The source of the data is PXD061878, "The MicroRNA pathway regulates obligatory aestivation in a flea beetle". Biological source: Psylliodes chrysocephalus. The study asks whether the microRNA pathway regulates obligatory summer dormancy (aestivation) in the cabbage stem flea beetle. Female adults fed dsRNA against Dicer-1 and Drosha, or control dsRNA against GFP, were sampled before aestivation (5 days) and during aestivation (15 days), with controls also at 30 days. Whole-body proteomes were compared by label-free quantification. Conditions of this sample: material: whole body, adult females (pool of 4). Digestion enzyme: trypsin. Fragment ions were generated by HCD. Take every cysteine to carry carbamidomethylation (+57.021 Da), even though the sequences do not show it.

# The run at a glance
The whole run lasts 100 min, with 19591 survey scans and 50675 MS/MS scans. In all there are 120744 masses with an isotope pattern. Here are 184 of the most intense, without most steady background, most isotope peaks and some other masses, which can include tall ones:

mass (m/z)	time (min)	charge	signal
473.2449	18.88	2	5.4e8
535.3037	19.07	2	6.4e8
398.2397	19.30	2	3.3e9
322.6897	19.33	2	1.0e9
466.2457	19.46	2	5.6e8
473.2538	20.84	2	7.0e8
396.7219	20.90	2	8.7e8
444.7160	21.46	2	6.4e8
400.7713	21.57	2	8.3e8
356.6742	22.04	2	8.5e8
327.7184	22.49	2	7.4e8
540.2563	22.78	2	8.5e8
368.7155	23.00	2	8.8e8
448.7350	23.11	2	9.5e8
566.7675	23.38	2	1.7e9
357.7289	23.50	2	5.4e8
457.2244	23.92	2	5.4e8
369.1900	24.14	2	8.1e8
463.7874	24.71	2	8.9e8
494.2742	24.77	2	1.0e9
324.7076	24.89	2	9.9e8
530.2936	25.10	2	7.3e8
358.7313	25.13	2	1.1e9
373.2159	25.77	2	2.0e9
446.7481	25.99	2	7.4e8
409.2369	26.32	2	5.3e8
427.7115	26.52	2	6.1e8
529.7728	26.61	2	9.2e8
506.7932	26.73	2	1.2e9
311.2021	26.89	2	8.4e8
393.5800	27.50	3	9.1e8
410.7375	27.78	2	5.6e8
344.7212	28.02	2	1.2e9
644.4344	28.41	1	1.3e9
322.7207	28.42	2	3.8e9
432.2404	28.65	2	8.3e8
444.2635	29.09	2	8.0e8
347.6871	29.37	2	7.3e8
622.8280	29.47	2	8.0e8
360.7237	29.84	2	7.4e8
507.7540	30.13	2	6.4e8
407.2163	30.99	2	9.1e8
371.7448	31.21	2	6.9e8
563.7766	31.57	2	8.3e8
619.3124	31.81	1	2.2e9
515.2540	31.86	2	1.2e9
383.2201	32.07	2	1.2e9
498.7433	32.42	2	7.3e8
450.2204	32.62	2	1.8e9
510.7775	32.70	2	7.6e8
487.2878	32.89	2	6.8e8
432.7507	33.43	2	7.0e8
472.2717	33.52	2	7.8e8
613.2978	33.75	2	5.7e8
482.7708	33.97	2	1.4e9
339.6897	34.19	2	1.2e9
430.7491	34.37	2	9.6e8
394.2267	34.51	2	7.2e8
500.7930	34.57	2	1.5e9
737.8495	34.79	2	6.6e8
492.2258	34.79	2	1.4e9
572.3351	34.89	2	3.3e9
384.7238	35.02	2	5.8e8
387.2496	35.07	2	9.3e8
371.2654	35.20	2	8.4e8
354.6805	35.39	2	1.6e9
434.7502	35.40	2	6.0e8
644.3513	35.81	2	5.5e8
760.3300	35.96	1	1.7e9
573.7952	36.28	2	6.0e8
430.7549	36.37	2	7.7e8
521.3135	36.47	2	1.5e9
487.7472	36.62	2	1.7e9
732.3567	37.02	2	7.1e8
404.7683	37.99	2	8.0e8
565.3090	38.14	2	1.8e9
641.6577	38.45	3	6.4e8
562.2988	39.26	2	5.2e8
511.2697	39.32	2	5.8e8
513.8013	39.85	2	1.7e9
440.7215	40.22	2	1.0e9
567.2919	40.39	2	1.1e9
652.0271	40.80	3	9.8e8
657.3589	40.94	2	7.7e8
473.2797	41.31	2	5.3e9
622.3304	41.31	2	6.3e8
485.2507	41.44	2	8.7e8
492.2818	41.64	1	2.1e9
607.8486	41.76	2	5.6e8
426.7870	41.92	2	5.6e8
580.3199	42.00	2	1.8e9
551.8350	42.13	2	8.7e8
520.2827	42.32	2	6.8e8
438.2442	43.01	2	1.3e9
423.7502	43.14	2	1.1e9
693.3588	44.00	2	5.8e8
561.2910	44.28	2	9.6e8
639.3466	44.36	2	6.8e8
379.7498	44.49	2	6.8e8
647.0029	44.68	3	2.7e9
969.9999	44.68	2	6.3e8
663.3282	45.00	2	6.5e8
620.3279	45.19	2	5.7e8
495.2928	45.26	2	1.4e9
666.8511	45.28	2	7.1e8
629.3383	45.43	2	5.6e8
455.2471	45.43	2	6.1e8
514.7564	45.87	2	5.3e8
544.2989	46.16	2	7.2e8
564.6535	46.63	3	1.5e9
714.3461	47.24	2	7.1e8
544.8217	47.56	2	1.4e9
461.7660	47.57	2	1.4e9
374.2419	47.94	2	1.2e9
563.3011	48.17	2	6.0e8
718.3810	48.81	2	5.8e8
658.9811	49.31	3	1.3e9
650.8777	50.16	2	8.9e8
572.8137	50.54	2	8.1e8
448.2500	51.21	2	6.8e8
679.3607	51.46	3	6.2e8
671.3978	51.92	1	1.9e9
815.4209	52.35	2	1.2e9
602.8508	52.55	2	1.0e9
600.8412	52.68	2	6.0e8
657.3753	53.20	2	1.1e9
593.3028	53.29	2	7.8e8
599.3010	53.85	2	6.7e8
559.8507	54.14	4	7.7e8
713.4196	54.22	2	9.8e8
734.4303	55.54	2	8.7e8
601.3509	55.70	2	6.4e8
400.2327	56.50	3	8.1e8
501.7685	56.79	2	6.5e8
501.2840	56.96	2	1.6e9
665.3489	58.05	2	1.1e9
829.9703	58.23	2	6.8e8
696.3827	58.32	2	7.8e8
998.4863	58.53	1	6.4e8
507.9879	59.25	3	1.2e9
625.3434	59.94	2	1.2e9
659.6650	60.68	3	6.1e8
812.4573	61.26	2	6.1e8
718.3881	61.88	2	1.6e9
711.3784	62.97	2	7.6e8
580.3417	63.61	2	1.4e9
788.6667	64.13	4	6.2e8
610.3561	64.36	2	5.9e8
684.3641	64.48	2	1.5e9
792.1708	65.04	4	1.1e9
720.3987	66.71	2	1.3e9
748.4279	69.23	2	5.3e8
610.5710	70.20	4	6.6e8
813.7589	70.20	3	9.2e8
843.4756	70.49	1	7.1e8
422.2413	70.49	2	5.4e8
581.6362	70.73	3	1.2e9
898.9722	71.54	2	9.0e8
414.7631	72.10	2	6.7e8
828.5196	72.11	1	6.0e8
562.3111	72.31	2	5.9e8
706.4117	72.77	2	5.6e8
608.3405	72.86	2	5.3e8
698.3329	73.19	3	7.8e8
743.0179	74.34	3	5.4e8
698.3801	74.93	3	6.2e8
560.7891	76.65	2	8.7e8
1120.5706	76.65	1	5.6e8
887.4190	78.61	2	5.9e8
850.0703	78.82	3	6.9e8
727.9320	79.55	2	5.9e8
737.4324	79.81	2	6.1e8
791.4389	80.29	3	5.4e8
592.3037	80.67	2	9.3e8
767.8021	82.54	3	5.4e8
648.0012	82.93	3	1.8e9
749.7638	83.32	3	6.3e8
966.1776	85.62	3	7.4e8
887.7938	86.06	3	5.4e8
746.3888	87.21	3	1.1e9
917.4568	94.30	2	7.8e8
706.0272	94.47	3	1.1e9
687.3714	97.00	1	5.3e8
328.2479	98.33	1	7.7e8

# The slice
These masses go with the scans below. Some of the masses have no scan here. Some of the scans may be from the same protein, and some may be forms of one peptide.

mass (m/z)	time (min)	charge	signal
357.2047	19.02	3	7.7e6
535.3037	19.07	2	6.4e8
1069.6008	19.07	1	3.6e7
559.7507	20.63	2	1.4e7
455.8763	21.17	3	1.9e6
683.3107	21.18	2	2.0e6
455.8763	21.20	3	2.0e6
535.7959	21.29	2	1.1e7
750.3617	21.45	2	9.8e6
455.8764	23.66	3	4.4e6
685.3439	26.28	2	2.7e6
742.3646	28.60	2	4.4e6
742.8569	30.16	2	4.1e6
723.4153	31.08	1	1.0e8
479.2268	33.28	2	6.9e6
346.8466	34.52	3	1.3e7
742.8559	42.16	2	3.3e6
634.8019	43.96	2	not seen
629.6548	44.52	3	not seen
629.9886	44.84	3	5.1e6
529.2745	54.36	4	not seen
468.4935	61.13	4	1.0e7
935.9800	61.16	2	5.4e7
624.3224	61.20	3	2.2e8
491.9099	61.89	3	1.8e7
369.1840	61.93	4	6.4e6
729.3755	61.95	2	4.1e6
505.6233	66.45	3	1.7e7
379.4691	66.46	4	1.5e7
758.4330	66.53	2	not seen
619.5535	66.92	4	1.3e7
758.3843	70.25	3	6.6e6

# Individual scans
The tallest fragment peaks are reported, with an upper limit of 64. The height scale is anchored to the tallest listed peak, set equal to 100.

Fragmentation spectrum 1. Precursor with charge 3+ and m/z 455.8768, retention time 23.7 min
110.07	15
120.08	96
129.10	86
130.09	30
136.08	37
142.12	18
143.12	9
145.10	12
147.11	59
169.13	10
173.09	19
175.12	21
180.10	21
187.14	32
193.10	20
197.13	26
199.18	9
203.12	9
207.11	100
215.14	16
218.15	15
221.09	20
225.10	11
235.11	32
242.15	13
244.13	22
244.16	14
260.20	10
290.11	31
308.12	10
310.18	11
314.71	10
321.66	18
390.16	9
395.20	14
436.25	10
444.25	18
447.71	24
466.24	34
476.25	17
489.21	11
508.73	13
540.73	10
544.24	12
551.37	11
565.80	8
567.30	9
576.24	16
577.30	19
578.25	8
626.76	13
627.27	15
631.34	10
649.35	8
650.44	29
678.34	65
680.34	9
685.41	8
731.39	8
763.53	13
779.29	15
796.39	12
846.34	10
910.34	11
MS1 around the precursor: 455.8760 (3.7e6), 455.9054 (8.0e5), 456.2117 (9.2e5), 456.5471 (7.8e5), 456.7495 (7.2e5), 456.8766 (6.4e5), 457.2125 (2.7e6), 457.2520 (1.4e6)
Assigned peaks: y1 +K at 147.11; y6 at 779.29; y6++ at 390.16; y7 +M at 910.34; y9++ +AV at 540.73; y10++ +A at 576.24; y11++ +T at 626.76; b2 +IT at 215.14; y1-H2O at 129.10; y1-NH3 at 130.09; y5-CH4SO at 578.25; y7-CH4SO at 846.34; y9-CH4SO++ at 508.73; y10-CH4SO++ at 544.24; b2-H2O at 197.13; a2 at 187.14; immonium H at 110.07; y11++ isotope at 627.27
ID: ITAAVMHM[+15.9949]GCMK
P(correct): 70%
Also possible: ITAAVMHMGCM[+15.9949]K [25%]
The peaks do not settle the modification site.
Protein: Myosin heavy chain, muscle (PSYICH_LOCUS1747, A0A9P0CBR1)

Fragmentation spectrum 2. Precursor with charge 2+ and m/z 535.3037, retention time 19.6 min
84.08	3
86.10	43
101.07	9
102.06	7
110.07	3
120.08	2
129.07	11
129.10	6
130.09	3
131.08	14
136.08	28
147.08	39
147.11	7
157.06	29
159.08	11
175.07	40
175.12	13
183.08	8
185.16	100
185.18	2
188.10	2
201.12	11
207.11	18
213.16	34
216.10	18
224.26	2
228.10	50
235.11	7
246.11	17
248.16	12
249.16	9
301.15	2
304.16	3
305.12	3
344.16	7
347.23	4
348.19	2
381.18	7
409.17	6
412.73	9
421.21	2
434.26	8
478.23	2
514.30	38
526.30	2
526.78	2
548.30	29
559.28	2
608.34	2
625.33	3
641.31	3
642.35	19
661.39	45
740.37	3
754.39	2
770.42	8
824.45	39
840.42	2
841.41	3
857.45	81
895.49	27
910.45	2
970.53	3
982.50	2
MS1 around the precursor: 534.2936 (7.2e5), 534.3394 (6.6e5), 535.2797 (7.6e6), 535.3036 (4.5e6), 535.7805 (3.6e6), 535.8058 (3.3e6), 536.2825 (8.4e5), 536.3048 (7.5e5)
Assigned peaks: y1 +R at 175.12; y2 +E at 304.16; y4 +PL at 514.30; y5 +Q at 642.35; y6 +Q at 770.42; y7 +S at 857.45; y8 +I at 970.53; b2 +VI at 213.16; b8 at 895.49; y5-NH3 at 625.33; y7-NH3 at 840.42; a2 at 185.16; precursor-H2O++ at 526.30; SQ-CO internal at 188.10; IS internal at 201.12; SQ internal at 216.10; SQQ internal at 344.16; immonium L/I at 86.10; immonium Q at 101.07; immonium E at 102.06
ID: VISQQPLER
P(correct): 99%
Also possible: n/a
Protein: Myosin heavy chain, muscle (PSYICH_LOCUS1747, A0A9P0CBR1)
Probably co-isolated: SSAYINSVTK (2+), giving y1 at 147.11; b2 at 175.07; b3 at 246.11; y2 at 248.16; y3 at 347.23; b4 at 409.17; y4 at 434.26; y5 at 548.30; y6 at 661.39; y7 at 824.45

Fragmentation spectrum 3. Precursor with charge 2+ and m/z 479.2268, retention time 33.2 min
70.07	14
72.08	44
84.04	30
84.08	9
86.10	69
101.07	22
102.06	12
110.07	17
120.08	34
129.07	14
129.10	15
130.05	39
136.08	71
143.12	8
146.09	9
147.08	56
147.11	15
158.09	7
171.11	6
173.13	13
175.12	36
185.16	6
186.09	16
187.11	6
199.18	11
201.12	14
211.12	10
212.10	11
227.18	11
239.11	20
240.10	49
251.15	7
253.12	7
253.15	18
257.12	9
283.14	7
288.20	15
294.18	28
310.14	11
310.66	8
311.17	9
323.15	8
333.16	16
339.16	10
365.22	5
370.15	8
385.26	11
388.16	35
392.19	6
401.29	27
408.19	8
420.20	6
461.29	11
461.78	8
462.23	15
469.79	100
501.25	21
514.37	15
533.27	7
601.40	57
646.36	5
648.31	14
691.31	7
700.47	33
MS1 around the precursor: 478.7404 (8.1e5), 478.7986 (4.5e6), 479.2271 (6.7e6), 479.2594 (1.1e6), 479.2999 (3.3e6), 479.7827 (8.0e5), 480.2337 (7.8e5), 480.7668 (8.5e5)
Assigned peaks: y1 +Q at 147.08; y2 +Y at 310.14; b3 +SYH at 388.16; b4 +I at 501.25; b5 +F at 648.31; y1-H2O at 129.07; y1-NH3 at 130.05; b3-H2O at 370.15; immonium Q-NH3 at 84.04; immonium L/I at 86.10; immonium Q at 101.07; immonium H at 110.07; immonium F at 120.08; immonium Y at 136.08
ID: SYHIFYQ
P(correct): 90%
Also possible: n/a
Protein: Myosin heavy chain, muscle (PSYICH_LOCUS1747, A0A9P0CBR1)

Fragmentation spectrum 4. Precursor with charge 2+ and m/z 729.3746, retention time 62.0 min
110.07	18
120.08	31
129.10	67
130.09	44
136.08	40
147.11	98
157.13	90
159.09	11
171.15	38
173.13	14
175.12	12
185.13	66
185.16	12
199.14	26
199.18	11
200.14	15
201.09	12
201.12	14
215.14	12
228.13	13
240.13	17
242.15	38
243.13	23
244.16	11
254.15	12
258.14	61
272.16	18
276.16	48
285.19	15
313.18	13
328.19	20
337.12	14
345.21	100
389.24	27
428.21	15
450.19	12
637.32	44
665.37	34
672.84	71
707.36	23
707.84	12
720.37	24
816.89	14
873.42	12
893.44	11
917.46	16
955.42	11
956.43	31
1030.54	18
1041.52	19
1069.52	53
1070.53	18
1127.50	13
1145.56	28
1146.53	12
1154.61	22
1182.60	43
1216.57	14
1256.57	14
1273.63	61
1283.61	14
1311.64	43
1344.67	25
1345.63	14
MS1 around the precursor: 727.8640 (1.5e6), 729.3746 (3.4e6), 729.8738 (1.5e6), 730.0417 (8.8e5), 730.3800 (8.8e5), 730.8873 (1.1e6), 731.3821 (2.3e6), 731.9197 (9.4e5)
Assigned peaks: y1 +K at 147.11; y2 +E at 276.16; y3 +L at 389.24; y7 at 917.46; y8 +I at 1030.54; y9 +D at 1145.56; y11 +GA at 1273.63; y11++ at 637.32; y12 +A at 1344.67; y12++ at 672.84; b2 +LA at 185.13; b3 +G at 242.15; b4 +A at 313.18; b5 +D at 428.21; b9 at 956.43; b10 +L at 1069.52; b11 +L at 1182.60; b12 +E at 1311.64; y1-H2O at 129.10; y1-NH3 at 130.09; y2-H2O at 258.14; a2 at 157.13; a4 at 285.19; a10 at 1041.52; a11 at 1154.61; precursor-H2O++ at 720.37; LE-CO internal at 215.14; LE internal at 243.13; immonium Y at 136.08
ID: LAGADIETYLLEK plus a sodium ion in place of a proton (+21.982 Da), site not determined
P(correct): 90%
Also possible: n/a
Protein: Myosin heavy chain, muscle (PSYICH_LOCUS1747, A0A9P0CBR1)

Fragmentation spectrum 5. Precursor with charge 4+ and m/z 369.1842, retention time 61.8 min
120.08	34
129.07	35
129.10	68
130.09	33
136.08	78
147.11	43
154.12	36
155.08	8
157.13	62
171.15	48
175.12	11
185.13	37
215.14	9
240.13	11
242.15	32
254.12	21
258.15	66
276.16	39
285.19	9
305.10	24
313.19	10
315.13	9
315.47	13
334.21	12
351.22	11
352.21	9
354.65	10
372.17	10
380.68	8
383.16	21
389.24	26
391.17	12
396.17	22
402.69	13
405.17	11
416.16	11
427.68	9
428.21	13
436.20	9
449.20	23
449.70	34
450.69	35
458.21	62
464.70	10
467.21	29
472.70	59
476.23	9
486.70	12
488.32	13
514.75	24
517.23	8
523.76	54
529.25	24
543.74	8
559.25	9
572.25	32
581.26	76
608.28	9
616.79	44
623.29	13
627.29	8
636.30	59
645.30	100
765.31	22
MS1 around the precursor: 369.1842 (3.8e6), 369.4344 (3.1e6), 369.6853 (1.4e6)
Relative to scan 4, the neutral mass is about 15.97 Da heavier. The peaks in common include scan 4's b2, b3, b4, b5, y1, y2 and y3. Moved by the same mass, divided by the ion's charge: that scan's y11++ to 645.30.
Assigned peaks: y1 +K at 147.11; y2 +E at 276.16; y3 +L at 389.24; y7++ at 467.21; y8++ +I at 523.76; y10++ +AD at 616.79; y11++ +G at 645.30; b2 +LA at 185.13; b3 +G at 242.15; b4 +A at 313.19; b5 +D at 428.21; y1-H2O at 129.10; y1-NH3 at 130.09; y2-H2O at 258.15; y7-H2O++ at 458.21; y8-H2O++ at 514.75; y10-NH3++ at 608.28; y11-H2O++ at 636.30; a2 at 157.13; a4 at 285.19; AG internal at 129.07; AGAD internal at 315.13; immonium Y at 136.08
ID: LAGADIETYLLEK + a calcium ion in place of two protons (+37.947 Da) (site open)
P(correct): 90%
Also possible: n/a
Protein: Myosin heavy chain, muscle (PSYICH_LOCUS1747, A0A9P0CBR1)

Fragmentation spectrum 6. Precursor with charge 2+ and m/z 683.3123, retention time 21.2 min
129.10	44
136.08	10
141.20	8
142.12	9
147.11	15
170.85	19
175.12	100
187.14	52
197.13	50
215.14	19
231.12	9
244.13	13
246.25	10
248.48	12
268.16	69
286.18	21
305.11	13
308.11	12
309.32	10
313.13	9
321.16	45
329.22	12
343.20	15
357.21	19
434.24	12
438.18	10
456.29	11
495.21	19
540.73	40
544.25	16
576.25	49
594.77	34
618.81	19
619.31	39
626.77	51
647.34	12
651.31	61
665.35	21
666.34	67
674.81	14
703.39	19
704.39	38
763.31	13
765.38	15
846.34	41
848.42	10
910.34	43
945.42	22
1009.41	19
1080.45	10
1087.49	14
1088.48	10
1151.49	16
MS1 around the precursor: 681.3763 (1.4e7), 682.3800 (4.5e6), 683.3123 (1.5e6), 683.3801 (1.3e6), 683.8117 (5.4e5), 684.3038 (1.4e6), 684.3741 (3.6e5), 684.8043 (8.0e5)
Assigned peaks: y1 +K at 147.11; y3 +CM at 438.18; y4 +G at 495.21; y6 +HM at 763.31; y7 +M[+15.9949] at 910.34; y8 +V at 1009.41; y9 +A at 1080.45; y9++ at 540.73; y10 +A at 1151.49; y10++ at 576.25; y11++ +T at 626.77; b2 +IT at 215.14; b3 +A at 286.18; b4 +A at 357.21; b5 +V at 456.29; b10 at 1088.48; y1-H2O at 129.10; y7-CH4SO at 846.34; y8-CH4SO at 945.42; y10-CH4SO at 1087.49; y10-CH4SO++ at 544.25; y11-CH4SO++ at 594.77; b2-H2O at 197.13; b3-H2O at 268.16; a2 at 187.14; a4 at 329.22; precursor-CH4SO++ at 651.31; TAA internal at 244.13; TAAV internal at 343.20
ID: ITAAVM[+15.9949]HMGCMK
P(correct): 95%
Also possible: n/a
Protein: Myosin heavy chain, muscle (PSYICH_LOCUS1747, A0A9P0CBR1)

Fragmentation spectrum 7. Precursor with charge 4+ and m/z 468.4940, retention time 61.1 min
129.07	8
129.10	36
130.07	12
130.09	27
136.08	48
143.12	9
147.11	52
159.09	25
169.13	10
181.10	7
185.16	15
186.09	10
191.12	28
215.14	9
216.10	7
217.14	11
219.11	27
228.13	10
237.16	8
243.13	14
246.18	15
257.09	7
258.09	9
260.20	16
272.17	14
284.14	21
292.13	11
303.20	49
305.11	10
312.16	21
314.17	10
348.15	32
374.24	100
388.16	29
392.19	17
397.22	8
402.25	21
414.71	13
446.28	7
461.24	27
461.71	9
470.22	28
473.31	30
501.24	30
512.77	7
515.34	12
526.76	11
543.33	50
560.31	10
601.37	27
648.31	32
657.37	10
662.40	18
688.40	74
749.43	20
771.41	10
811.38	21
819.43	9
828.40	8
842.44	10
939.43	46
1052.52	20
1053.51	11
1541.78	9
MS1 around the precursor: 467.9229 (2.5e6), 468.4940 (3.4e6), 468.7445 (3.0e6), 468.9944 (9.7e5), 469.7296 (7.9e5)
Relative to scan 3, this peptide measures about 913.51 Da heavier. Shared peaks include that scan's b3, b4 and b5.
Assigned peaks: y1 +K at 147.11; y2 +V at 246.18; y3 +G at 303.20; y4 +A at 374.24; y5 +V at 473.31; y5++ at 237.16; y7 +GA at 601.37; y8 +S at 688.40; y9 +M at 819.43; b3 +SYH at 388.16; b4 +I at 501.24; b5 +F at 648.31; b6 +Y at 811.38; b7 +Q at 939.43; b7++ at 470.22; b8 +I at 1052.52; b8++ at 526.76; y1-H2O at 129.10; y1-NH3 at 130.09; b7-NH3++ at 461.71; GA internal at 129.07; SGA internal at 216.10; GAV internal at 228.13; YQ internal at 292.13; immonium Y at 136.08
ID: SYHIFYQIMSGAVAGVK
P(correct): 99%
Also possible: n/a
Protein: Myosin heavy chain, muscle (PSYICH_LOCUS1747, A0A9P0CBR1)
Probably co-isolated: FAELVANNPWLK (3+), giving b2 at 219.11; y2 at 260.20; b3 at 348.15; y3 at 446.28; b4 at 461.24; y4 at 543.33; b5 at 560.31

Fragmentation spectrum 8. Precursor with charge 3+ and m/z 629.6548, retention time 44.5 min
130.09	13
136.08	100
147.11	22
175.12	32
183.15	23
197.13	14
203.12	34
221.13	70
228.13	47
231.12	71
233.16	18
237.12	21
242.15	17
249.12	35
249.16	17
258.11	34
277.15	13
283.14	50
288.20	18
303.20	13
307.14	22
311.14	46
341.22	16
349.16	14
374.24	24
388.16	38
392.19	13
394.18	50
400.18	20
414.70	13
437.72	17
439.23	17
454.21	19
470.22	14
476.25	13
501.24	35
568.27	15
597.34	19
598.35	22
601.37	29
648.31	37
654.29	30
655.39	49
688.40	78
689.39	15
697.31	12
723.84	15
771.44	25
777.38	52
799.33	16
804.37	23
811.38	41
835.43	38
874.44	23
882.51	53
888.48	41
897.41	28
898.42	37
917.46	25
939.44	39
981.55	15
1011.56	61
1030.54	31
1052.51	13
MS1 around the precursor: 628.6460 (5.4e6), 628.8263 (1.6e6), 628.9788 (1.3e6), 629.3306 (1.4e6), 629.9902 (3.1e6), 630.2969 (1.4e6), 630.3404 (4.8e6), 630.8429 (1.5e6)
Against scan 7, this peptide measures about 16.00 Da heavier. Recurring here: scan 7's b7, b7++, b8, y1, y3, y4, y7 and y8. Shifted by that mass: scan 7's y9 to 835.43.
Assigned peaks: y1 +K at 147.11; y3 +GV at 303.20; y4 +A at 374.24; y7 +GAV at 601.37; y8 +S at 688.40; y9 +M[+15.9949] at 835.43; b3 +SYH at 388.16; b4 +I at 501.24; b5 +F at 648.31; b6 +Y at 811.38; b7 +Q at 939.44; b7++ at 470.22; b8 +I at 1052.51; y1-NH3 at 130.09; GAV internal at 228.13; AVA internal at 242.15; immonium Y at 136.08
ID: SYHIFYQIM[+15.9949]SGAVAGVK
P(correct): 99%
Also possible: n/a
Protein: Myosin heavy chain, muscle (PSYICH_LOCUS1747, A0A9P0CBR1)

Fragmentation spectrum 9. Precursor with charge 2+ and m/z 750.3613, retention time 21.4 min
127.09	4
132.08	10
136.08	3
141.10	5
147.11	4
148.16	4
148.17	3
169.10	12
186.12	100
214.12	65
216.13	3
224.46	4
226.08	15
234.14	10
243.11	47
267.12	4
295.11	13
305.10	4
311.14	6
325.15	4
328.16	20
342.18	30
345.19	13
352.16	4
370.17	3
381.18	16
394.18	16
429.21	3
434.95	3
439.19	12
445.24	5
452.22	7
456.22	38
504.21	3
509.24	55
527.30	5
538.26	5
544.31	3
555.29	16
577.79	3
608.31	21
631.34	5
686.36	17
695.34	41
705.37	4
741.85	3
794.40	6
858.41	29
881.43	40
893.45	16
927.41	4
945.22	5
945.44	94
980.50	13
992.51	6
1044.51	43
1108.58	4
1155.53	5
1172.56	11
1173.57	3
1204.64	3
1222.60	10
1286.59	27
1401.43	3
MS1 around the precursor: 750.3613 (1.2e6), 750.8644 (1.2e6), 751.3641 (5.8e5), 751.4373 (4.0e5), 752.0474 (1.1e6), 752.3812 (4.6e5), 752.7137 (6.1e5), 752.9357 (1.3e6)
Assigned peaks: y1 +K at 147.11; y2 +S at 234.14; y3 +M[+15.9949] at 381.18; y4 +A at 452.22; y5 +G at 509.24; y6 +V at 608.31; y7 +S at 695.34; y8 +Y at 858.41; y9 +S at 945.44; y10 +V at 1044.51; y11 +Q at 1172.56; y12 +N at 1286.59; b2 +NV at 214.12; b3 +N at 328.16; b4 +Q at 456.22; b5 +V at 555.29; y2-H2O at 216.13; y5-CH4SO at 445.24; y6-CH4SO at 544.31; y7-CH4SO at 631.34; y8-CH4SO at 794.40; y9-CH4SO at 881.43; y9-H2O at 927.41; y10-CH4SO at 980.50; y11-NH3 at 1155.53; y11-H2O++ at 577.79; y12-CH4SO at 1222.60; b3-NH3 at 311.14; b4-NH3 at 439.19; b5-NH3 at 538.26; a2 at 186.12; a5 at 527.30; precursor-NH3++ at 741.85; NQ internal at 243.11; VNQ internal at 342.18; immonium Y at 136.08
ID: NVNQVSYSVGAM[+15.9949]SK
P(correct): 99%
Also possible: n/a
Protein: Myosin heavy chain, muscle (PSYICH_LOCUS1747, A0A9P0CBR1)

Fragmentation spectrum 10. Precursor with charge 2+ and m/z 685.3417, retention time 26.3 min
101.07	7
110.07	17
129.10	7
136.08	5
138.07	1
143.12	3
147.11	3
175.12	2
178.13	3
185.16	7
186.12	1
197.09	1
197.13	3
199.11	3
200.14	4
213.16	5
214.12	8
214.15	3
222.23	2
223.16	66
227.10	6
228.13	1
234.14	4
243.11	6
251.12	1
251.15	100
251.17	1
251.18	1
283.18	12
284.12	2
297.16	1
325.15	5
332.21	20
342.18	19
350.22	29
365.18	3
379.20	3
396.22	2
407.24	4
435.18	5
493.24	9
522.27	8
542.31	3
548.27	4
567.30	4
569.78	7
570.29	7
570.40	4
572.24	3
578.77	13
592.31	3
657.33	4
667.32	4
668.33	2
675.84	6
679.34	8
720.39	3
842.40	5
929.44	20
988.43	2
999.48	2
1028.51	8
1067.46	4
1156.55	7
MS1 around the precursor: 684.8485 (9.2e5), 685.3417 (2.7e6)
Assigned peaks: y1 +K at 147.11; y2 +S at 234.14; y3 +M at 365.18; y5 +GA at 493.24; y6 +V at 592.31; y7 +S at 679.34; y8 +Y at 842.40; y9 +S at 929.44; y10 +V at 1028.51; b2 +VN at 214.12; b3 +Q at 342.18; y1-H2O at 129.10; y11-H2O++ at 569.78; b2-NH3 at 197.09; b3-NH3 at 325.15; a2 at 186.12; VGA internal at 228.13; immonium Q at 101.07; immonium Y at 136.08
ID: VNQVSYSVGAMSK
P(correct): 99%
Also possible: n/a
Protein: Myosin heavy chain, muscle (PSYICH_LOCUS1747, A0A9P0CBR1)

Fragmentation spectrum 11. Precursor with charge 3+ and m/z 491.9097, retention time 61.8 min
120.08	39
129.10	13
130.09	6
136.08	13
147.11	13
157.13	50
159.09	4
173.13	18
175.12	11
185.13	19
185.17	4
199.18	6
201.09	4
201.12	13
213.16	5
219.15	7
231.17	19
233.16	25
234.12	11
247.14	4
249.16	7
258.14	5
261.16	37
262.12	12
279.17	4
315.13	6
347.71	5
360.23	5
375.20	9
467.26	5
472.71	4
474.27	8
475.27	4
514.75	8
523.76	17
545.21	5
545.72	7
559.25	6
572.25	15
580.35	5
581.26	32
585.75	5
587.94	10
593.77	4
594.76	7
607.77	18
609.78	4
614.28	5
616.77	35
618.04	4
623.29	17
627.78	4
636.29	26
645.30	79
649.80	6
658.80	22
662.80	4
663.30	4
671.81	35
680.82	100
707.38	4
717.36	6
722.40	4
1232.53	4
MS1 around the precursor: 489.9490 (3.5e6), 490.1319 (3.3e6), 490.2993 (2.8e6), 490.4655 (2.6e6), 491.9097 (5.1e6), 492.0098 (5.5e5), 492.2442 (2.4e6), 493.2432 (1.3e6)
Assigned peaks: y1 +K at 147.11; y8++ at 523.76; y11++ +GAD at 645.30; y12++ +A at 680.82; b2 +LA at 185.13; y1-H2O at 129.10; y1-NH3 at 130.09; y2-H2O at 258.14; y6-NH3++ at 375.20; y8-H2O++ at 514.75; y11-H2O++ at 636.29; y12-H2O++ at 671.81; a2 at 157.13; AGAD internal at 315.13; immonium Y at 136.08
ID: LAGADIETYLLEK and a calcium ion in place of two protons (+37.947 Da), position not fixed by the fragments
P(correct): 25%
Also possible: something unlisted [75%]
Protein: Myosin heavy chain, muscle (PSYICH_LOCUS1747, A0A9P0CBR1), if the peptide is right

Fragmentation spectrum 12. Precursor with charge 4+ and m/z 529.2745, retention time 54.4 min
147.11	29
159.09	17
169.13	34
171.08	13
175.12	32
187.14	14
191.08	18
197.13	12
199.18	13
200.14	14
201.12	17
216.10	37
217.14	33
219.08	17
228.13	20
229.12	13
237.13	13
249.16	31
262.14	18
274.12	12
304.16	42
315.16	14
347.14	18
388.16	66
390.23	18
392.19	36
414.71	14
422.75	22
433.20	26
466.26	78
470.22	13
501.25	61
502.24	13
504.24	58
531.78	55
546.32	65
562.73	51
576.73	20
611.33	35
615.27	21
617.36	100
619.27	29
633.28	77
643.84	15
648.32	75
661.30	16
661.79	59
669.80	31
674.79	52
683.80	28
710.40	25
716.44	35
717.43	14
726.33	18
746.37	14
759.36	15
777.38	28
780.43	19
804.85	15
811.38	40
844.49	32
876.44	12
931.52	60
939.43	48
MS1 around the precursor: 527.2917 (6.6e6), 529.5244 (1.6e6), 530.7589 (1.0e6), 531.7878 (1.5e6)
Relative to scan 7, the neutral mass is about 243.12 Da heavier. Recurring here: scan 7's b3, b4, b5, b6, b7, b7++ and y1. Moved by the same mass: scan 7's y3 to 546.32 (y5 here), y4 to 617.36 (y6 here), y5 to 716.44 (y7 here), y7 to 844.49 (y9 here), y8 to 931.52 (y10 here).
Assigned peaks: y1 +K at 147.11; y2 +D at 262.14; y3 +K at 390.23; y5 +GV at 546.32; y6 +A at 617.36; y7 +V at 716.44; y9 +GA at 844.49; y9++ at 422.75; y10 +S at 931.52; y10++ at 466.26; y11++ +M at 531.78; b3 +SYH at 388.16; b4 +I at 501.25; b5 +F at 648.32; b6 +Y at 811.38; b7 +Q at 939.43; b7++ at 470.22; y13-NH3++ at 643.84; MS-CO internal at 191.08; SGA internal at 216.10; MS internal at 219.08; GAV internal at 228.13; SGAV internal at 315.16; MSGA internal at 347.14
ID: SYHIFYQIMSGAVAGVKDK
P(correct): 99%
Also possible: n/a
Protein: Myosin heavy chain, muscle (PSYICH_LOCUS1747, A0A9P0CBR1)

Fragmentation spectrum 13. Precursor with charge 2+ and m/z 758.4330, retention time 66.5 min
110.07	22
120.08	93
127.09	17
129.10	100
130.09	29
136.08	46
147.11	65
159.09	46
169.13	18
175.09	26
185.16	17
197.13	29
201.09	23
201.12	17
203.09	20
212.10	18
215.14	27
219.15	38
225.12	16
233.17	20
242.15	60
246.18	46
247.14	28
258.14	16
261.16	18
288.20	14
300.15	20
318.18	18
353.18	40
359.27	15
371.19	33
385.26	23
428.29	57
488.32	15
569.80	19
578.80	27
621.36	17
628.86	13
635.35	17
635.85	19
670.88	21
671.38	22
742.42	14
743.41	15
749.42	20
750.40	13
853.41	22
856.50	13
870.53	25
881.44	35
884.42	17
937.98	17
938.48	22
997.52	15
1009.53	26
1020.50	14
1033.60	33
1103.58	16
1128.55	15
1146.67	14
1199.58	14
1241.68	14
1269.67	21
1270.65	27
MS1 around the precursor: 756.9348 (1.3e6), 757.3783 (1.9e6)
Assigned peaks: y1 +K at 147.11; y2 +V at 246.18; y3 +L at 359.27; b2 +AM at 203.09; b7 at 881.44; b8 +K at 1009.53; b9++ +F at 578.80; b10 +L at 1269.67; b10++ at 635.35; y1-H2O at 129.10; y1-NH3 at 130.09; y4-H2O at 488.32; b9-H2O++ at 569.80; a2 at 175.09; precursor-NH3++ at 749.42; immonium F at 120.08
ID: AMFDRLFKFLVK with an M+1 precursor
P(correct): 99%
Also possible: n/a
Protein: Myosin heavy chain, muscle (PSYICH_LOCUS1747, A0A9P0CBR1)

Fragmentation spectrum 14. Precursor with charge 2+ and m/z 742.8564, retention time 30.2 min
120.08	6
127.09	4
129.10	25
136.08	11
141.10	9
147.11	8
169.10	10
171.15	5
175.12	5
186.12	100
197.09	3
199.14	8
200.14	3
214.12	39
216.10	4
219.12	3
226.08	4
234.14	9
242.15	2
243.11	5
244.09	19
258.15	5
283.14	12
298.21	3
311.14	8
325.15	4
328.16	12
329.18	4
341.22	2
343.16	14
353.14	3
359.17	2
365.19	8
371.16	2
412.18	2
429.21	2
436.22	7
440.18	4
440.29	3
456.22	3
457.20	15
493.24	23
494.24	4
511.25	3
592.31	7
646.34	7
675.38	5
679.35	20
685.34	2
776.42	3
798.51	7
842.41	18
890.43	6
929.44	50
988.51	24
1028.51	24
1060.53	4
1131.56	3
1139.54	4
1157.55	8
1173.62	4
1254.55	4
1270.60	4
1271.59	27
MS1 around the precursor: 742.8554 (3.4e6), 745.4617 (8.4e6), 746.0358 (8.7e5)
Against scan 9, the neutral mass is about 15.01 Da lighter. The peaks in common include that scan's b2, b3, y1 and y2. Shifted by that mass: scan 9's y11 to 1157.55, y12 to 1271.59.
Assigned peaks: y1 +K at 147.11; y2 +S at 234.14; y3 +M at 365.19; y4 +A at 436.22; y5 +G at 493.24; y6 +V at 592.31; y7 +S at 679.35; y8 +Y at 842.41; y9 +S at 929.44; y10 +V at 1028.51; y11 +Q[+0.9840] at 1157.55; y12 +N at 1271.59; b2 +NV at 214.12; b3 +N at 328.16; b4 +Q[+0.9840] at 457.20; y1-H2O at 129.10; y9-H2O++ at 456.22; y11-H2O at 1139.54; b2-NH3 at 197.09; b3-NH3 at 311.14; b4-NH3 at 440.18; a2 at 186.12; a4 at 429.21; NQ[+0.9840]-CO internal at 216.10; NQ[+0.9840] internal at 244.09; VNQ[+0.9840] internal at 343.16; immonium Y at 136.08
ID: NVNQ[+0.9840]VSYSVGAMSK
P(correct): 99%
Also possible: n/a
Protein: Myosin heavy chain, muscle (PSYICH_LOCUS1747, A0A9P0CBR1)

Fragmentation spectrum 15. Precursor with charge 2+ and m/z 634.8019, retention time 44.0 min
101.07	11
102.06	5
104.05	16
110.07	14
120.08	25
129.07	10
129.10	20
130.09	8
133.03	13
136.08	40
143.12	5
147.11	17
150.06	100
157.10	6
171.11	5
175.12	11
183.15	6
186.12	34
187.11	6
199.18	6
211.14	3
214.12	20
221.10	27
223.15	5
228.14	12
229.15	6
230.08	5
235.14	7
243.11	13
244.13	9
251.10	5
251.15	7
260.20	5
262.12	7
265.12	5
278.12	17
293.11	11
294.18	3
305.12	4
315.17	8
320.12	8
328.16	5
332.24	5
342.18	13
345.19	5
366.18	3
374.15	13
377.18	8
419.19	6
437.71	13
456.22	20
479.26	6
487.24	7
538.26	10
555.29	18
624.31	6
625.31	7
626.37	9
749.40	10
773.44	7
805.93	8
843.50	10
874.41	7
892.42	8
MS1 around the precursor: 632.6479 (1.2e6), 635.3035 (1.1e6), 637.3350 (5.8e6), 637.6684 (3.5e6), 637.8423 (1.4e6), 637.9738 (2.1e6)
Relative to scan 9, this peptide measures about 231.12 Da lighter. Recurring here: scan 9's b2, b3, b4 and b5. Shifted by that mass: that scan's y3 to 150.06 (y1 here), y4 to 221.10 (y2 here), y5 to 278.12 (y3 here), y6 to 377.18 (y4 here).
Assigned peaks: y1 +M at 150.06; y2 +A at 221.10; y3 +G at 278.12; y4 +V at 377.18; b2 +NV at 214.12; b3 +N at 328.16; b4 +Q at 456.22; b5 +V at 555.29; b8 +SYS at 892.42; b5-NH3 at 538.26; b6-H2O at 624.31; b8-H2O at 874.41; a2 at 186.12; GA internal at 129.07; VG-CO internal at 129.10; VG internal at 157.10; VS internal at 187.11; QV internal at 228.14; NQ internal at 243.11; SVG internal at 244.13; SY internal at 251.10; QVS internal at 315.17; VNQ internal at 342.18; immonium Q at 101.07; immonium M at 104.05; immonium Y at 136.08
ID: NVNQVSYSVGAM
P(correct): 99%
Also possible: n/a
Protein: Myosin heavy chain, muscle (PSYICH_LOCUS1747, A0A9P0CBR1)

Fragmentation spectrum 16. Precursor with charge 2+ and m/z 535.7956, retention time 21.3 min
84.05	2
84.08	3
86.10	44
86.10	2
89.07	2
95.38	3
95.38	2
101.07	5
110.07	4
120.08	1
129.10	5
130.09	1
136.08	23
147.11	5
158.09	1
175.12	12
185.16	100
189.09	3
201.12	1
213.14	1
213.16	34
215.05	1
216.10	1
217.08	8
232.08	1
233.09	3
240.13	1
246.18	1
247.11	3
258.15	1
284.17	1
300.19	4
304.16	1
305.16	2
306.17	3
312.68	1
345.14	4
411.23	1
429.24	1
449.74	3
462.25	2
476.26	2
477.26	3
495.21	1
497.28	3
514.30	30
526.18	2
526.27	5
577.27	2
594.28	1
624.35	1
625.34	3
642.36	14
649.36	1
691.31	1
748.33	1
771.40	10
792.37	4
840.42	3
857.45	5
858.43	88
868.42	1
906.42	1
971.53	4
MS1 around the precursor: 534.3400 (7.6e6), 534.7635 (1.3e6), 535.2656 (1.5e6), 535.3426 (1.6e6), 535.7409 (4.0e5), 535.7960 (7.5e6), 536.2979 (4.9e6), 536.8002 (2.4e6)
Against scan 2, the neutral mass is about 0.98 Da heavier. The peaks in common include scan 2's b2, y1, y2, y4 and y5. Moved by the same mass: that scan's y6 to 771.40, y7 to 858.43.
Assigned peaks: y1 +R at 175.12; y2 +E at 304.16; y4 +PL at 514.30; y5 +Q at 642.36; y6 +Q[+0.9840] at 771.40; y7 +S at 858.43; b2 +VI at 213.16; b3 +S at 300.19; b4 +Q[+0.9840] at 429.24; y1-NH3 at 158.09; y4-NH3 at 497.28; y5-H2O at 624.35; y5-NH3 at 625.34; y5-H2O++ at 312.68; y7-H2O at 840.42; y8-H2O++ at 477.26; b4-H2O at 411.23; a2 at 185.16; SQ[+0.9840]-CO internal at 189.09; IS internal at 201.12; SQ[+0.9840] internal at 217.08; SQ[+0.9840]Q internal at 345.14; immonium E-H2O at 84.05; immonium L/I at 86.10; immonium Q at 101.07
ID: VISQ[+0.9840]QPLER
P(correct): 99%
Also possible: n/a
Protein: Myosin heavy chain, muscle (PSYICH_LOCUS1747, A0A9P0CBR1)

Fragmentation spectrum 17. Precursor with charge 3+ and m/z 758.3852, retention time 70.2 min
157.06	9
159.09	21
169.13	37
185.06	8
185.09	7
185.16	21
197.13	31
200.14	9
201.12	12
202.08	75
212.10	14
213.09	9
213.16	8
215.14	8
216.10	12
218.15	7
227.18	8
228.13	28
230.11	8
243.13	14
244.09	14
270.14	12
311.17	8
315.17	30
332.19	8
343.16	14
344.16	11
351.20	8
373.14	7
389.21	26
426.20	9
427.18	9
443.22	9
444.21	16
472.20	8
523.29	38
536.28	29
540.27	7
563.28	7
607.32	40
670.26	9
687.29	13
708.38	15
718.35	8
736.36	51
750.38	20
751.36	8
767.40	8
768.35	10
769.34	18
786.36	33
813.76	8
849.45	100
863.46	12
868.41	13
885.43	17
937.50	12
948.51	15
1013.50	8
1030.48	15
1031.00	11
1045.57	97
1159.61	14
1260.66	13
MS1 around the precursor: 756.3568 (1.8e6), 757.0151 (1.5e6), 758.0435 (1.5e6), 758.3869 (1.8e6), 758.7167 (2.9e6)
Assigned peaks: y2 +AK at 218.15; y3 +N at 332.19; y4 +G at 389.21; y5 +F at 536.28; y6 +A at 607.32; y7 +E at 736.36; y8 +L at 849.45; y9 +V at 948.51; y10 +P at 1045.57; y10++ at 523.29; y11 +N at 1159.61; y12 +T at 1260.66; b2 +SN at 202.08; b3 +L at 315.17; b4 +E at 444.21; b6 +DQ at 687.29; b7 +V at 786.36; b8 +V at 885.43; y2-H2O at 200.14; y2-NH3 at 201.12; y7-H2O at 718.35; b2-NH3 at 185.06; b4-H2O at 426.20; b4-NH3 at 427.18; b6-NH3 at 670.26; b7-H2O at 768.35; b7-NH3 at 769.34; b8-NH3 at 868.41; PV-CO internal at 169.13; VL-CO internal at 185.16; PV internal at 197.13; NP internal at 212.10; VL internal at 213.16; LE-CO internal at 215.14; TN internal at 216.10; NL internal at 228.13; QT internal at 230.11; LE internal at 243.13; DQ internal at 244.09; NPV internal at 311.17; DQV internal at 343.16; QTN internal at 344.16; EDQ internal at 373.14; VQTN internal at 443.22; NLED internal at 472.20
ID: SNLEDQVVQTNPVLEAFGNAK
P(correct): 99%
Also possible: n/a
Protein: Myosin heavy chain, muscle (PSYICH_LOCUS1747, A0A9P0CBR1)

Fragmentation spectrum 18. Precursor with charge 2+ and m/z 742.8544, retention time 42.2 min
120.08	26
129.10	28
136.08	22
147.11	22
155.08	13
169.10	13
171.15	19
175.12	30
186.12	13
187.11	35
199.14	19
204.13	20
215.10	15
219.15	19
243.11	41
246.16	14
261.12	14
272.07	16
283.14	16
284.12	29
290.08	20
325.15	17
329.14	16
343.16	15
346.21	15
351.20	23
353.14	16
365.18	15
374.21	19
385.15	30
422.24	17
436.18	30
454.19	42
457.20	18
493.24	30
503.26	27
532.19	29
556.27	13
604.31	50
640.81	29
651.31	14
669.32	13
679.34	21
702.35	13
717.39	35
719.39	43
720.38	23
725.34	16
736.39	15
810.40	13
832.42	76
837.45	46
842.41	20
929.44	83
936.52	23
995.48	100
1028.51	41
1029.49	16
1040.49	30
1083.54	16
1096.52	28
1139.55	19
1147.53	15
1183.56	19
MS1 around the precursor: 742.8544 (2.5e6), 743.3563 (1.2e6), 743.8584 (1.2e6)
Same precursor as scan 14, but 12 min later. A modification may sit on another residue here, which would move the fragments between the two sites. Shared peaks include that scan's b4, y1, y3, y5, y7, y8, y9 and y10.
Assigned peaks: y1 +K at 147.11; y3 +MS at 365.18; y5 +GA at 493.24; y7 +SV at 679.34; y8 +Y at 842.41; y9 +S at 929.44; y10 +V at 1028.51; b2 +N[+0.9840]V at 215.10; b3 +N at 329.14; b4 +Q at 457.20; b5 +V at 556.27; y1-H2O at 129.10; y11-NH3 at 1139.55; a2 at 187.11; immonium Y at 136.08
ID: N[+0.9840]VNQVSYSVGAMSK
P(correct): 98%
Also possible: n/a
Protein: Myosin heavy chain, muscle (PSYICH_LOCUS1747, A0A9P0CBR1)

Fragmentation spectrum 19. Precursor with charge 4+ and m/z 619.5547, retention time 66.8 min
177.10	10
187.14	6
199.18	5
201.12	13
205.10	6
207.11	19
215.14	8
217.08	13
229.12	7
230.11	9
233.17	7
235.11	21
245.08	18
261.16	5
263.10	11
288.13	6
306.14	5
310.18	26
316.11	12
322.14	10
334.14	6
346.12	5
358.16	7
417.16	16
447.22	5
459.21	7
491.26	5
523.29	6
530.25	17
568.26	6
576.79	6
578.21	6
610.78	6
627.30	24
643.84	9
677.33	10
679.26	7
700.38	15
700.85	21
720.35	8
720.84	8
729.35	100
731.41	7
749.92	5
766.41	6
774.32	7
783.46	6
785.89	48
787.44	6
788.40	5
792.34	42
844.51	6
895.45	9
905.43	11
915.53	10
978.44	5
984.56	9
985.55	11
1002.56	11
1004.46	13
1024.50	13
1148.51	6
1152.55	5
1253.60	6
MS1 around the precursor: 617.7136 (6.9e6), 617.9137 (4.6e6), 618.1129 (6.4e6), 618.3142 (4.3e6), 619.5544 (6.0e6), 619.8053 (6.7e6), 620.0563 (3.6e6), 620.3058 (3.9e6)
Assigned peaks: y2 +YK at 310.18; y4 +NV at 523.29; y6 +KD at 766.41; y7 +E at 895.45; y8 +E at 1024.50; y9 +Q at 1152.55; y9++ at 576.79; y10 +T at 1253.60; y10++ at 627.30; y12++ +GF at 729.35; y13++ +L at 785.89; b2 +IT at 215.14; b4 +DE at 459.21; b5 +A at 530.25; b7 +FD at 792.34; b8 +I at 905.43; y9-NH3++ at 568.26; y12-H2O++ at 720.35; y12-NH3++ at 720.84; b7-H2O at 774.32; a2 at 187.14; GF-CO internal at 177.10; DI-CO internal at 201.12; GF internal at 205.10; TD internal at 217.08; DI internal at 229.12; TQ internal at 230.11; FD-CO internal at 235.11; DE internal at 245.08; FD internal at 263.10; GFT-H2O internal at 288.13; GFT internal at 306.14; DEA internal at 316.11; AFD internal at 334.14; TDE internal at 346.12; TDEA internal at 417.16; AFDI internal at 447.22
ID: ITDEAFDILGFTQEEKDNVYK
P(correct): 50%
Also possible: LTDEAFDILGFTQEEKDNVYK [50%]
I/L variants: identical fragment masses.
Protein: Myosin heavy chain, muscle (PSYICH_LOCUS1747, A0A9P0CBR1)

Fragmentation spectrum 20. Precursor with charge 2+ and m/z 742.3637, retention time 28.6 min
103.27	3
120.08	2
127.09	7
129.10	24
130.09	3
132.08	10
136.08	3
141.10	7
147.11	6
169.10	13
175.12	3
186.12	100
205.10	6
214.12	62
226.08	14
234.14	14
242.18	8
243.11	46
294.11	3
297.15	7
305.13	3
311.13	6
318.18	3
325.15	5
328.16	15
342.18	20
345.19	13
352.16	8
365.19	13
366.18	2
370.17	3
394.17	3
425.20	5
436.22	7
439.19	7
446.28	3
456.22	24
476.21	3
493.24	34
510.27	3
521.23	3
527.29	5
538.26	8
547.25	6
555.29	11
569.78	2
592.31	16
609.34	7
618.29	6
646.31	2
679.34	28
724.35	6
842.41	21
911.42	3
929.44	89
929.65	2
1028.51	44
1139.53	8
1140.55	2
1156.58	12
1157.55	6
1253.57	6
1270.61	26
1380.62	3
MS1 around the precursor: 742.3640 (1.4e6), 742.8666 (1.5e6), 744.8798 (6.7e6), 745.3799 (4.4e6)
Compared with scan 18, the neutral mass is about 0.98 Da lighter. Recurring here: scan 18's y1, y3, y5, y7, y8, y9 and y10. Moved by the same mass: scan 18's b2 to 214.12, b3 to 328.16, b4 to 456.22, b5 to 555.29.
Assigned peaks: y1 +K at 147.11; y2 +S at 234.14; y3 +M at 365.19; y4 +A at 436.22; y5 +G at 493.24; y6 +V at 592.31; y7 +S at 679.34; y8 +Y at 842.41; y9 +S at 929.44; y10 +V at 1028.51; y11 +Q at 1156.58; y12 +N at 1270.61; b2 +NV at 214.12; b3 +N at 328.16; b4 +Q at 456.22; b5 +V at 555.29; y1-H2O at 129.10; y1-NH3 at 130.09; y9-H2O at 911.42; y11-NH3 at 1139.53; b3-NH3 at 311.13; b4-NH3 at 439.19; b5-NH3 at 538.26; a2 at 186.12; a5 at 527.29; NQ internal at 243.11; VNQ internal at 342.18; immonium Y at 136.08
ID: NVNQVSYSVGAMSK
P(correct): 99%
Also possible: n/a
Protein: Myosin heavy chain, muscle (PSYICH_LOCUS1747, A0A9P0CBR1)

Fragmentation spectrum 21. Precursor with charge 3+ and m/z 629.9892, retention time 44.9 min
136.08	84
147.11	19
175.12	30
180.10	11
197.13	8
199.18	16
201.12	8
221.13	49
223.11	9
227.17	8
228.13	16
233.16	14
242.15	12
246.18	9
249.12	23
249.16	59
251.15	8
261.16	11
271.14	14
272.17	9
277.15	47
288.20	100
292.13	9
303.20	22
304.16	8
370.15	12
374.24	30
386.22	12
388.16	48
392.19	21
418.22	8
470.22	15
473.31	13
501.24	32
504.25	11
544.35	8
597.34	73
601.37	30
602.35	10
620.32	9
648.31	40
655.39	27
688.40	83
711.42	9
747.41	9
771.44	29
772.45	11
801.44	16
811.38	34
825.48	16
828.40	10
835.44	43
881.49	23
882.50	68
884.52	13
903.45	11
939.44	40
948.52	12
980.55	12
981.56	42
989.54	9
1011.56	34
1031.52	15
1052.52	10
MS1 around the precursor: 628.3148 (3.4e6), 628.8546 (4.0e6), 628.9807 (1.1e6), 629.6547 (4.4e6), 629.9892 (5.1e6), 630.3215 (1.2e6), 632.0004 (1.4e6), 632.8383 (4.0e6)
Assigned peaks: y1 +K at 147.11; y2 +V at 246.18; y3 +G at 303.20; y4 +A at 374.24; y5 +V at 473.31; y6 +A at 544.35; y7 +G at 601.37; y8 +S at 688.40; y9 +M[+15.9949] at 835.44; y9++ at 418.22; y10 +I at 948.52; y12++ +YQ at 620.32; b3 +SYH at 388.16; b4 +I at 501.24; b5 +F at 648.31; b6 +Y at 811.38; b7 +Q at 939.44; b7++ at 470.22; b8 +I at 1052.52; y9-CH4SO at 771.44; y10-CH4SO at 884.52; b3-H2O at 370.15; a2 at 223.11; GAV internal at 228.13; AVA internal at 242.15; immonium Y at 136.08
ID: SYHIFYQIM[+15.9949]SGAVAGVK with an M+1 precursor
P(correct): 99%
Also possible: n/a
Protein: Myosin heavy chain, muscle (PSYICH_LOCUS1747, A0A9P0CBR1)

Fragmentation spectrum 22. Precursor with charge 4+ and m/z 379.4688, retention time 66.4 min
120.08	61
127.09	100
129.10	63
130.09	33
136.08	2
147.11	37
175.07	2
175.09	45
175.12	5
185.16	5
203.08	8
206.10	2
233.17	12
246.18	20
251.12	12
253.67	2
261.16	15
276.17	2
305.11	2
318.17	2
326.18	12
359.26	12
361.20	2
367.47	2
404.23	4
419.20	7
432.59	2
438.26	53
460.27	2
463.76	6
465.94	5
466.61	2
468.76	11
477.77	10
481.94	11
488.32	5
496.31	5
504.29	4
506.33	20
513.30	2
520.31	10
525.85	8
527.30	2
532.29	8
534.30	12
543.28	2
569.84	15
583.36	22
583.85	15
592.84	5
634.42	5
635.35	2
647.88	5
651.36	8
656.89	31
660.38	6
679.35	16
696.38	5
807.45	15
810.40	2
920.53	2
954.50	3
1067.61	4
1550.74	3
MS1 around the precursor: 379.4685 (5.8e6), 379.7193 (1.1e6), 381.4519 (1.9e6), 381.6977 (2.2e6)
Assigned peaks: y1 +K at 147.11; y2 +V at 246.18; y3 +L at 359.26; y4 +F at 506.33; y4++ at 253.67; y5 +K at 634.42; y8++ +RLF at 525.85; y9++ +D at 583.36; y10++ +F at 656.89; y10+++ at 438.26; y11+++ +M at 481.94; b2 +AM at 203.08; y1-H2O at 129.10; y1-NH3 at 130.09; y4-H2O at 488.32; y10-H2O++ at 647.88; a2 at 175.09; LF-CO internal at 233.17; LF internal at 261.16; FK internal at 276.17; FDR internal at 419.20; FDRL internal at 532.29; immonium F at 120.08
ID: AMFDRLFKFLVK
P(correct): 99%
Also possible: n/a
Protein: Myosin heavy chain, muscle (PSYICH_LOCUS1747, A0A9P0CBR1)

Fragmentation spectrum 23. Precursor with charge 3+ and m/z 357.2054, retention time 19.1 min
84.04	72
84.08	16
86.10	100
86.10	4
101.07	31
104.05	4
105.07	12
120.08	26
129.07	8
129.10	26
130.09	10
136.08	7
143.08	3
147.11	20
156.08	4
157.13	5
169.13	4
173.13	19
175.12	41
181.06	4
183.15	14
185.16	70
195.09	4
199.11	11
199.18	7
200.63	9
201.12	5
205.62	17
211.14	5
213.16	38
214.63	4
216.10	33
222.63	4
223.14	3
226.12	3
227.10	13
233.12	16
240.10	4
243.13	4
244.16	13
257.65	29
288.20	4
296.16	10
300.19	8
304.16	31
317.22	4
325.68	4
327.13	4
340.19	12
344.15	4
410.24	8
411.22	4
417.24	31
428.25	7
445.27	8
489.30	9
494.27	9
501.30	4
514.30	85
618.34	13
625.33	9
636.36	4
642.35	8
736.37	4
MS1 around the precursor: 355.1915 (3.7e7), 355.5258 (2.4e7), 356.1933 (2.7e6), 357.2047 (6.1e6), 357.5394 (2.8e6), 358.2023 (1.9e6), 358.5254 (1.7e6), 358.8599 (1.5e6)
Same neutral mass as scan 2, in a different charge state. Recurring here: scan 2's b2, y1, y2, y4 and y5.
Assigned peaks: y1 +R at 175.12; y2 +E at 304.16; y3 +L at 417.24; y4 +P at 514.30; y4++ at 257.65; y5 +Q at 642.35; b2 +VI at 213.16; b3 +S at 300.19; b4 +Q at 428.25; y5-NH3 at 625.33; b4-H2O at 410.24; b4-NH3 at 411.22; a2 at 185.16; IS-CO internal at 173.13; PL-CO internal at 183.15; IS internal at 201.12; PL internal at 211.14; SQ internal at 216.10; QP internal at 226.12; LE internal at 243.13; PLE internal at 340.19; SQQ internal at 344.15; immonium E-H2O at 84.04; immonium L/I at 86.10; immonium Q at 101.07
ID: VISQQPLER
P(correct): 99%
Also possible: n/a
Protein: Myosin heavy chain, muscle (PSYICH_LOCUS1747, A0A9P0CBR1)

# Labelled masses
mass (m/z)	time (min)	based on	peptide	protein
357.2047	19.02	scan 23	VISQQPLER	Myosin heavy chain, muscle (A0A9P0CBR1)
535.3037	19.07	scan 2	VISQQPLER	Myosin heavy chain, muscle (A0A9P0CBR1)
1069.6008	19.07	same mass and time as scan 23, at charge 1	VISQQPLER	Myosin heavy chain, muscle (A0A9P0CBR1)
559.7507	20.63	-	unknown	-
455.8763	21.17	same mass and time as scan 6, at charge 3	ITAAVM[+15.9949]HMGCMK	Myosin heavy chain, muscle (A0A9P0CBR1)
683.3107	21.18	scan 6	ITAAVM[+15.9949]HMGCMK	Myosin heavy chain, muscle (A0A9P0CBR1)
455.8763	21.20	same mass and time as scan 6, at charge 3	ITAAVM[+15.9949]HMGCMK	Myosin heavy chain, muscle (A0A9P0CBR1)
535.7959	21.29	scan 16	VISQ[+0.9840]QPLER	Myosin heavy chain, muscle (A0A9P0CBR1)
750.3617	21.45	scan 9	NVNQVSYSVGAM[+15.9949]SK	Myosin heavy chain, muscle (A0A9P0CBR1)
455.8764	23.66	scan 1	ITAAVMHM[+15.9949]GCMK (site uncertain)	Myosin heavy chain, muscle (A0A9P0CBR1)
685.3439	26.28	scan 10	VNQVSYSVGAMSK	Myosin heavy chain, muscle (A0A9P0CBR1)
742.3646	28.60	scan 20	NVNQVSYSVGAMSK	Myosin heavy chain, muscle (A0A9P0CBR1)
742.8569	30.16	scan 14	NVNQ[+0.9840]VSYSVGAMSK	Myosin heavy chain, muscle (A0A9P0CBR1)
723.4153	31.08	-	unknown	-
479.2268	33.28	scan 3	SYHIFYQ	Myosin heavy chain, muscle (A0A9P0CBR1)
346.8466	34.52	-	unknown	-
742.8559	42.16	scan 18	N[+0.9840]VNQVSYSVGAMSK	Myosin heavy chain, muscle (A0A9P0CBR1)
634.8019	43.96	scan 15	NVNQVSYSVGAM	Myosin heavy chain, muscle (A0A9P0CBR1)
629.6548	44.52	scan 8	SYHIFYQIM[+15.9949]SGAVAGVK	Myosin heavy chain, muscle (A0A9P0CBR1)
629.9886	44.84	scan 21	SYHIFYQIM[+15.9949]SGAVAGVK with an M+1 precursor	Myosin heavy chain, muscle (A0A9P0CBR1)
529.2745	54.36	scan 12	SYHIFYQIMSGAVAGVKDK	Myosin heavy chain, muscle (A0A9P0CBR1)
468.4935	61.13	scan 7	SYHIFYQIMSGAVAGVK	Myosin heavy chain, muscle (A0A9P0CBR1)
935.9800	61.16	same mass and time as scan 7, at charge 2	SYHIFYQIMSGAVAGVK	Myosin heavy chain, muscle (A0A9P0CBR1)
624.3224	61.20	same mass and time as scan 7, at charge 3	SYHIFYQIMSGAVAGVK	Myosin heavy chain, muscle (A0A9P0CBR1)
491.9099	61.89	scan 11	LAGADIETYLLEK and a calcium ion in place of two protons (+37.947 Da), position not fixed by the fragments (only a guess)	Myosin heavy chain, muscle (A0A9P0CBR1), if the peptide is right
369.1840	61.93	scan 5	LAGADIETYLLEK with a calcium ion in place of two protons (+37.947 Da) (unlocalised)	Myosin heavy chain, muscle (A0A9P0CBR1)
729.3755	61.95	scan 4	LAGADIETYLLEK plus a sodium ion in place of a proton (+21.982 Da), site not determined	Myosin heavy chain, muscle (A0A9P0CBR1)
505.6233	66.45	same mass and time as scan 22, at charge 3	AMFDRLFKFLVK	Myosin heavy chain, muscle (A0A9P0CBR1)
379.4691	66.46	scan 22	AMFDRLFKFLVK	Myosin heavy chain, muscle (A0A9P0CBR1)
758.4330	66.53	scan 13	AMFDRLFKFLVK with an M+1 precursor	Myosin heavy chain, muscle (A0A9P0CBR1)
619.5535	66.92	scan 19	ITDEAFDILGFTQEEKDNVYK (I or L uncertain)	Myosin heavy chain, muscle (A0A9P0CBR1)
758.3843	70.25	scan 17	SNLEDQVVQTNPVLEAFGNAK	Myosin heavy chain, muscle (A0A9P0CBR1)

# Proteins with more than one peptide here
- Scans 1, 2, 3, 4, 5, 6, 7, 8, 9, 10, 12, 13, 14, 15, 16, 17, 18, 19, 20, 21, 22 and 23: 12 peptides of Myosin heavy chain, muscle (PSYICH_LOCUS1747, A0A9P0CBR1). These scans cover residues 213-233, 257-269, 272-299, 330-362 and 415-440 of its 1962 residues. Scan 11 may belong here too.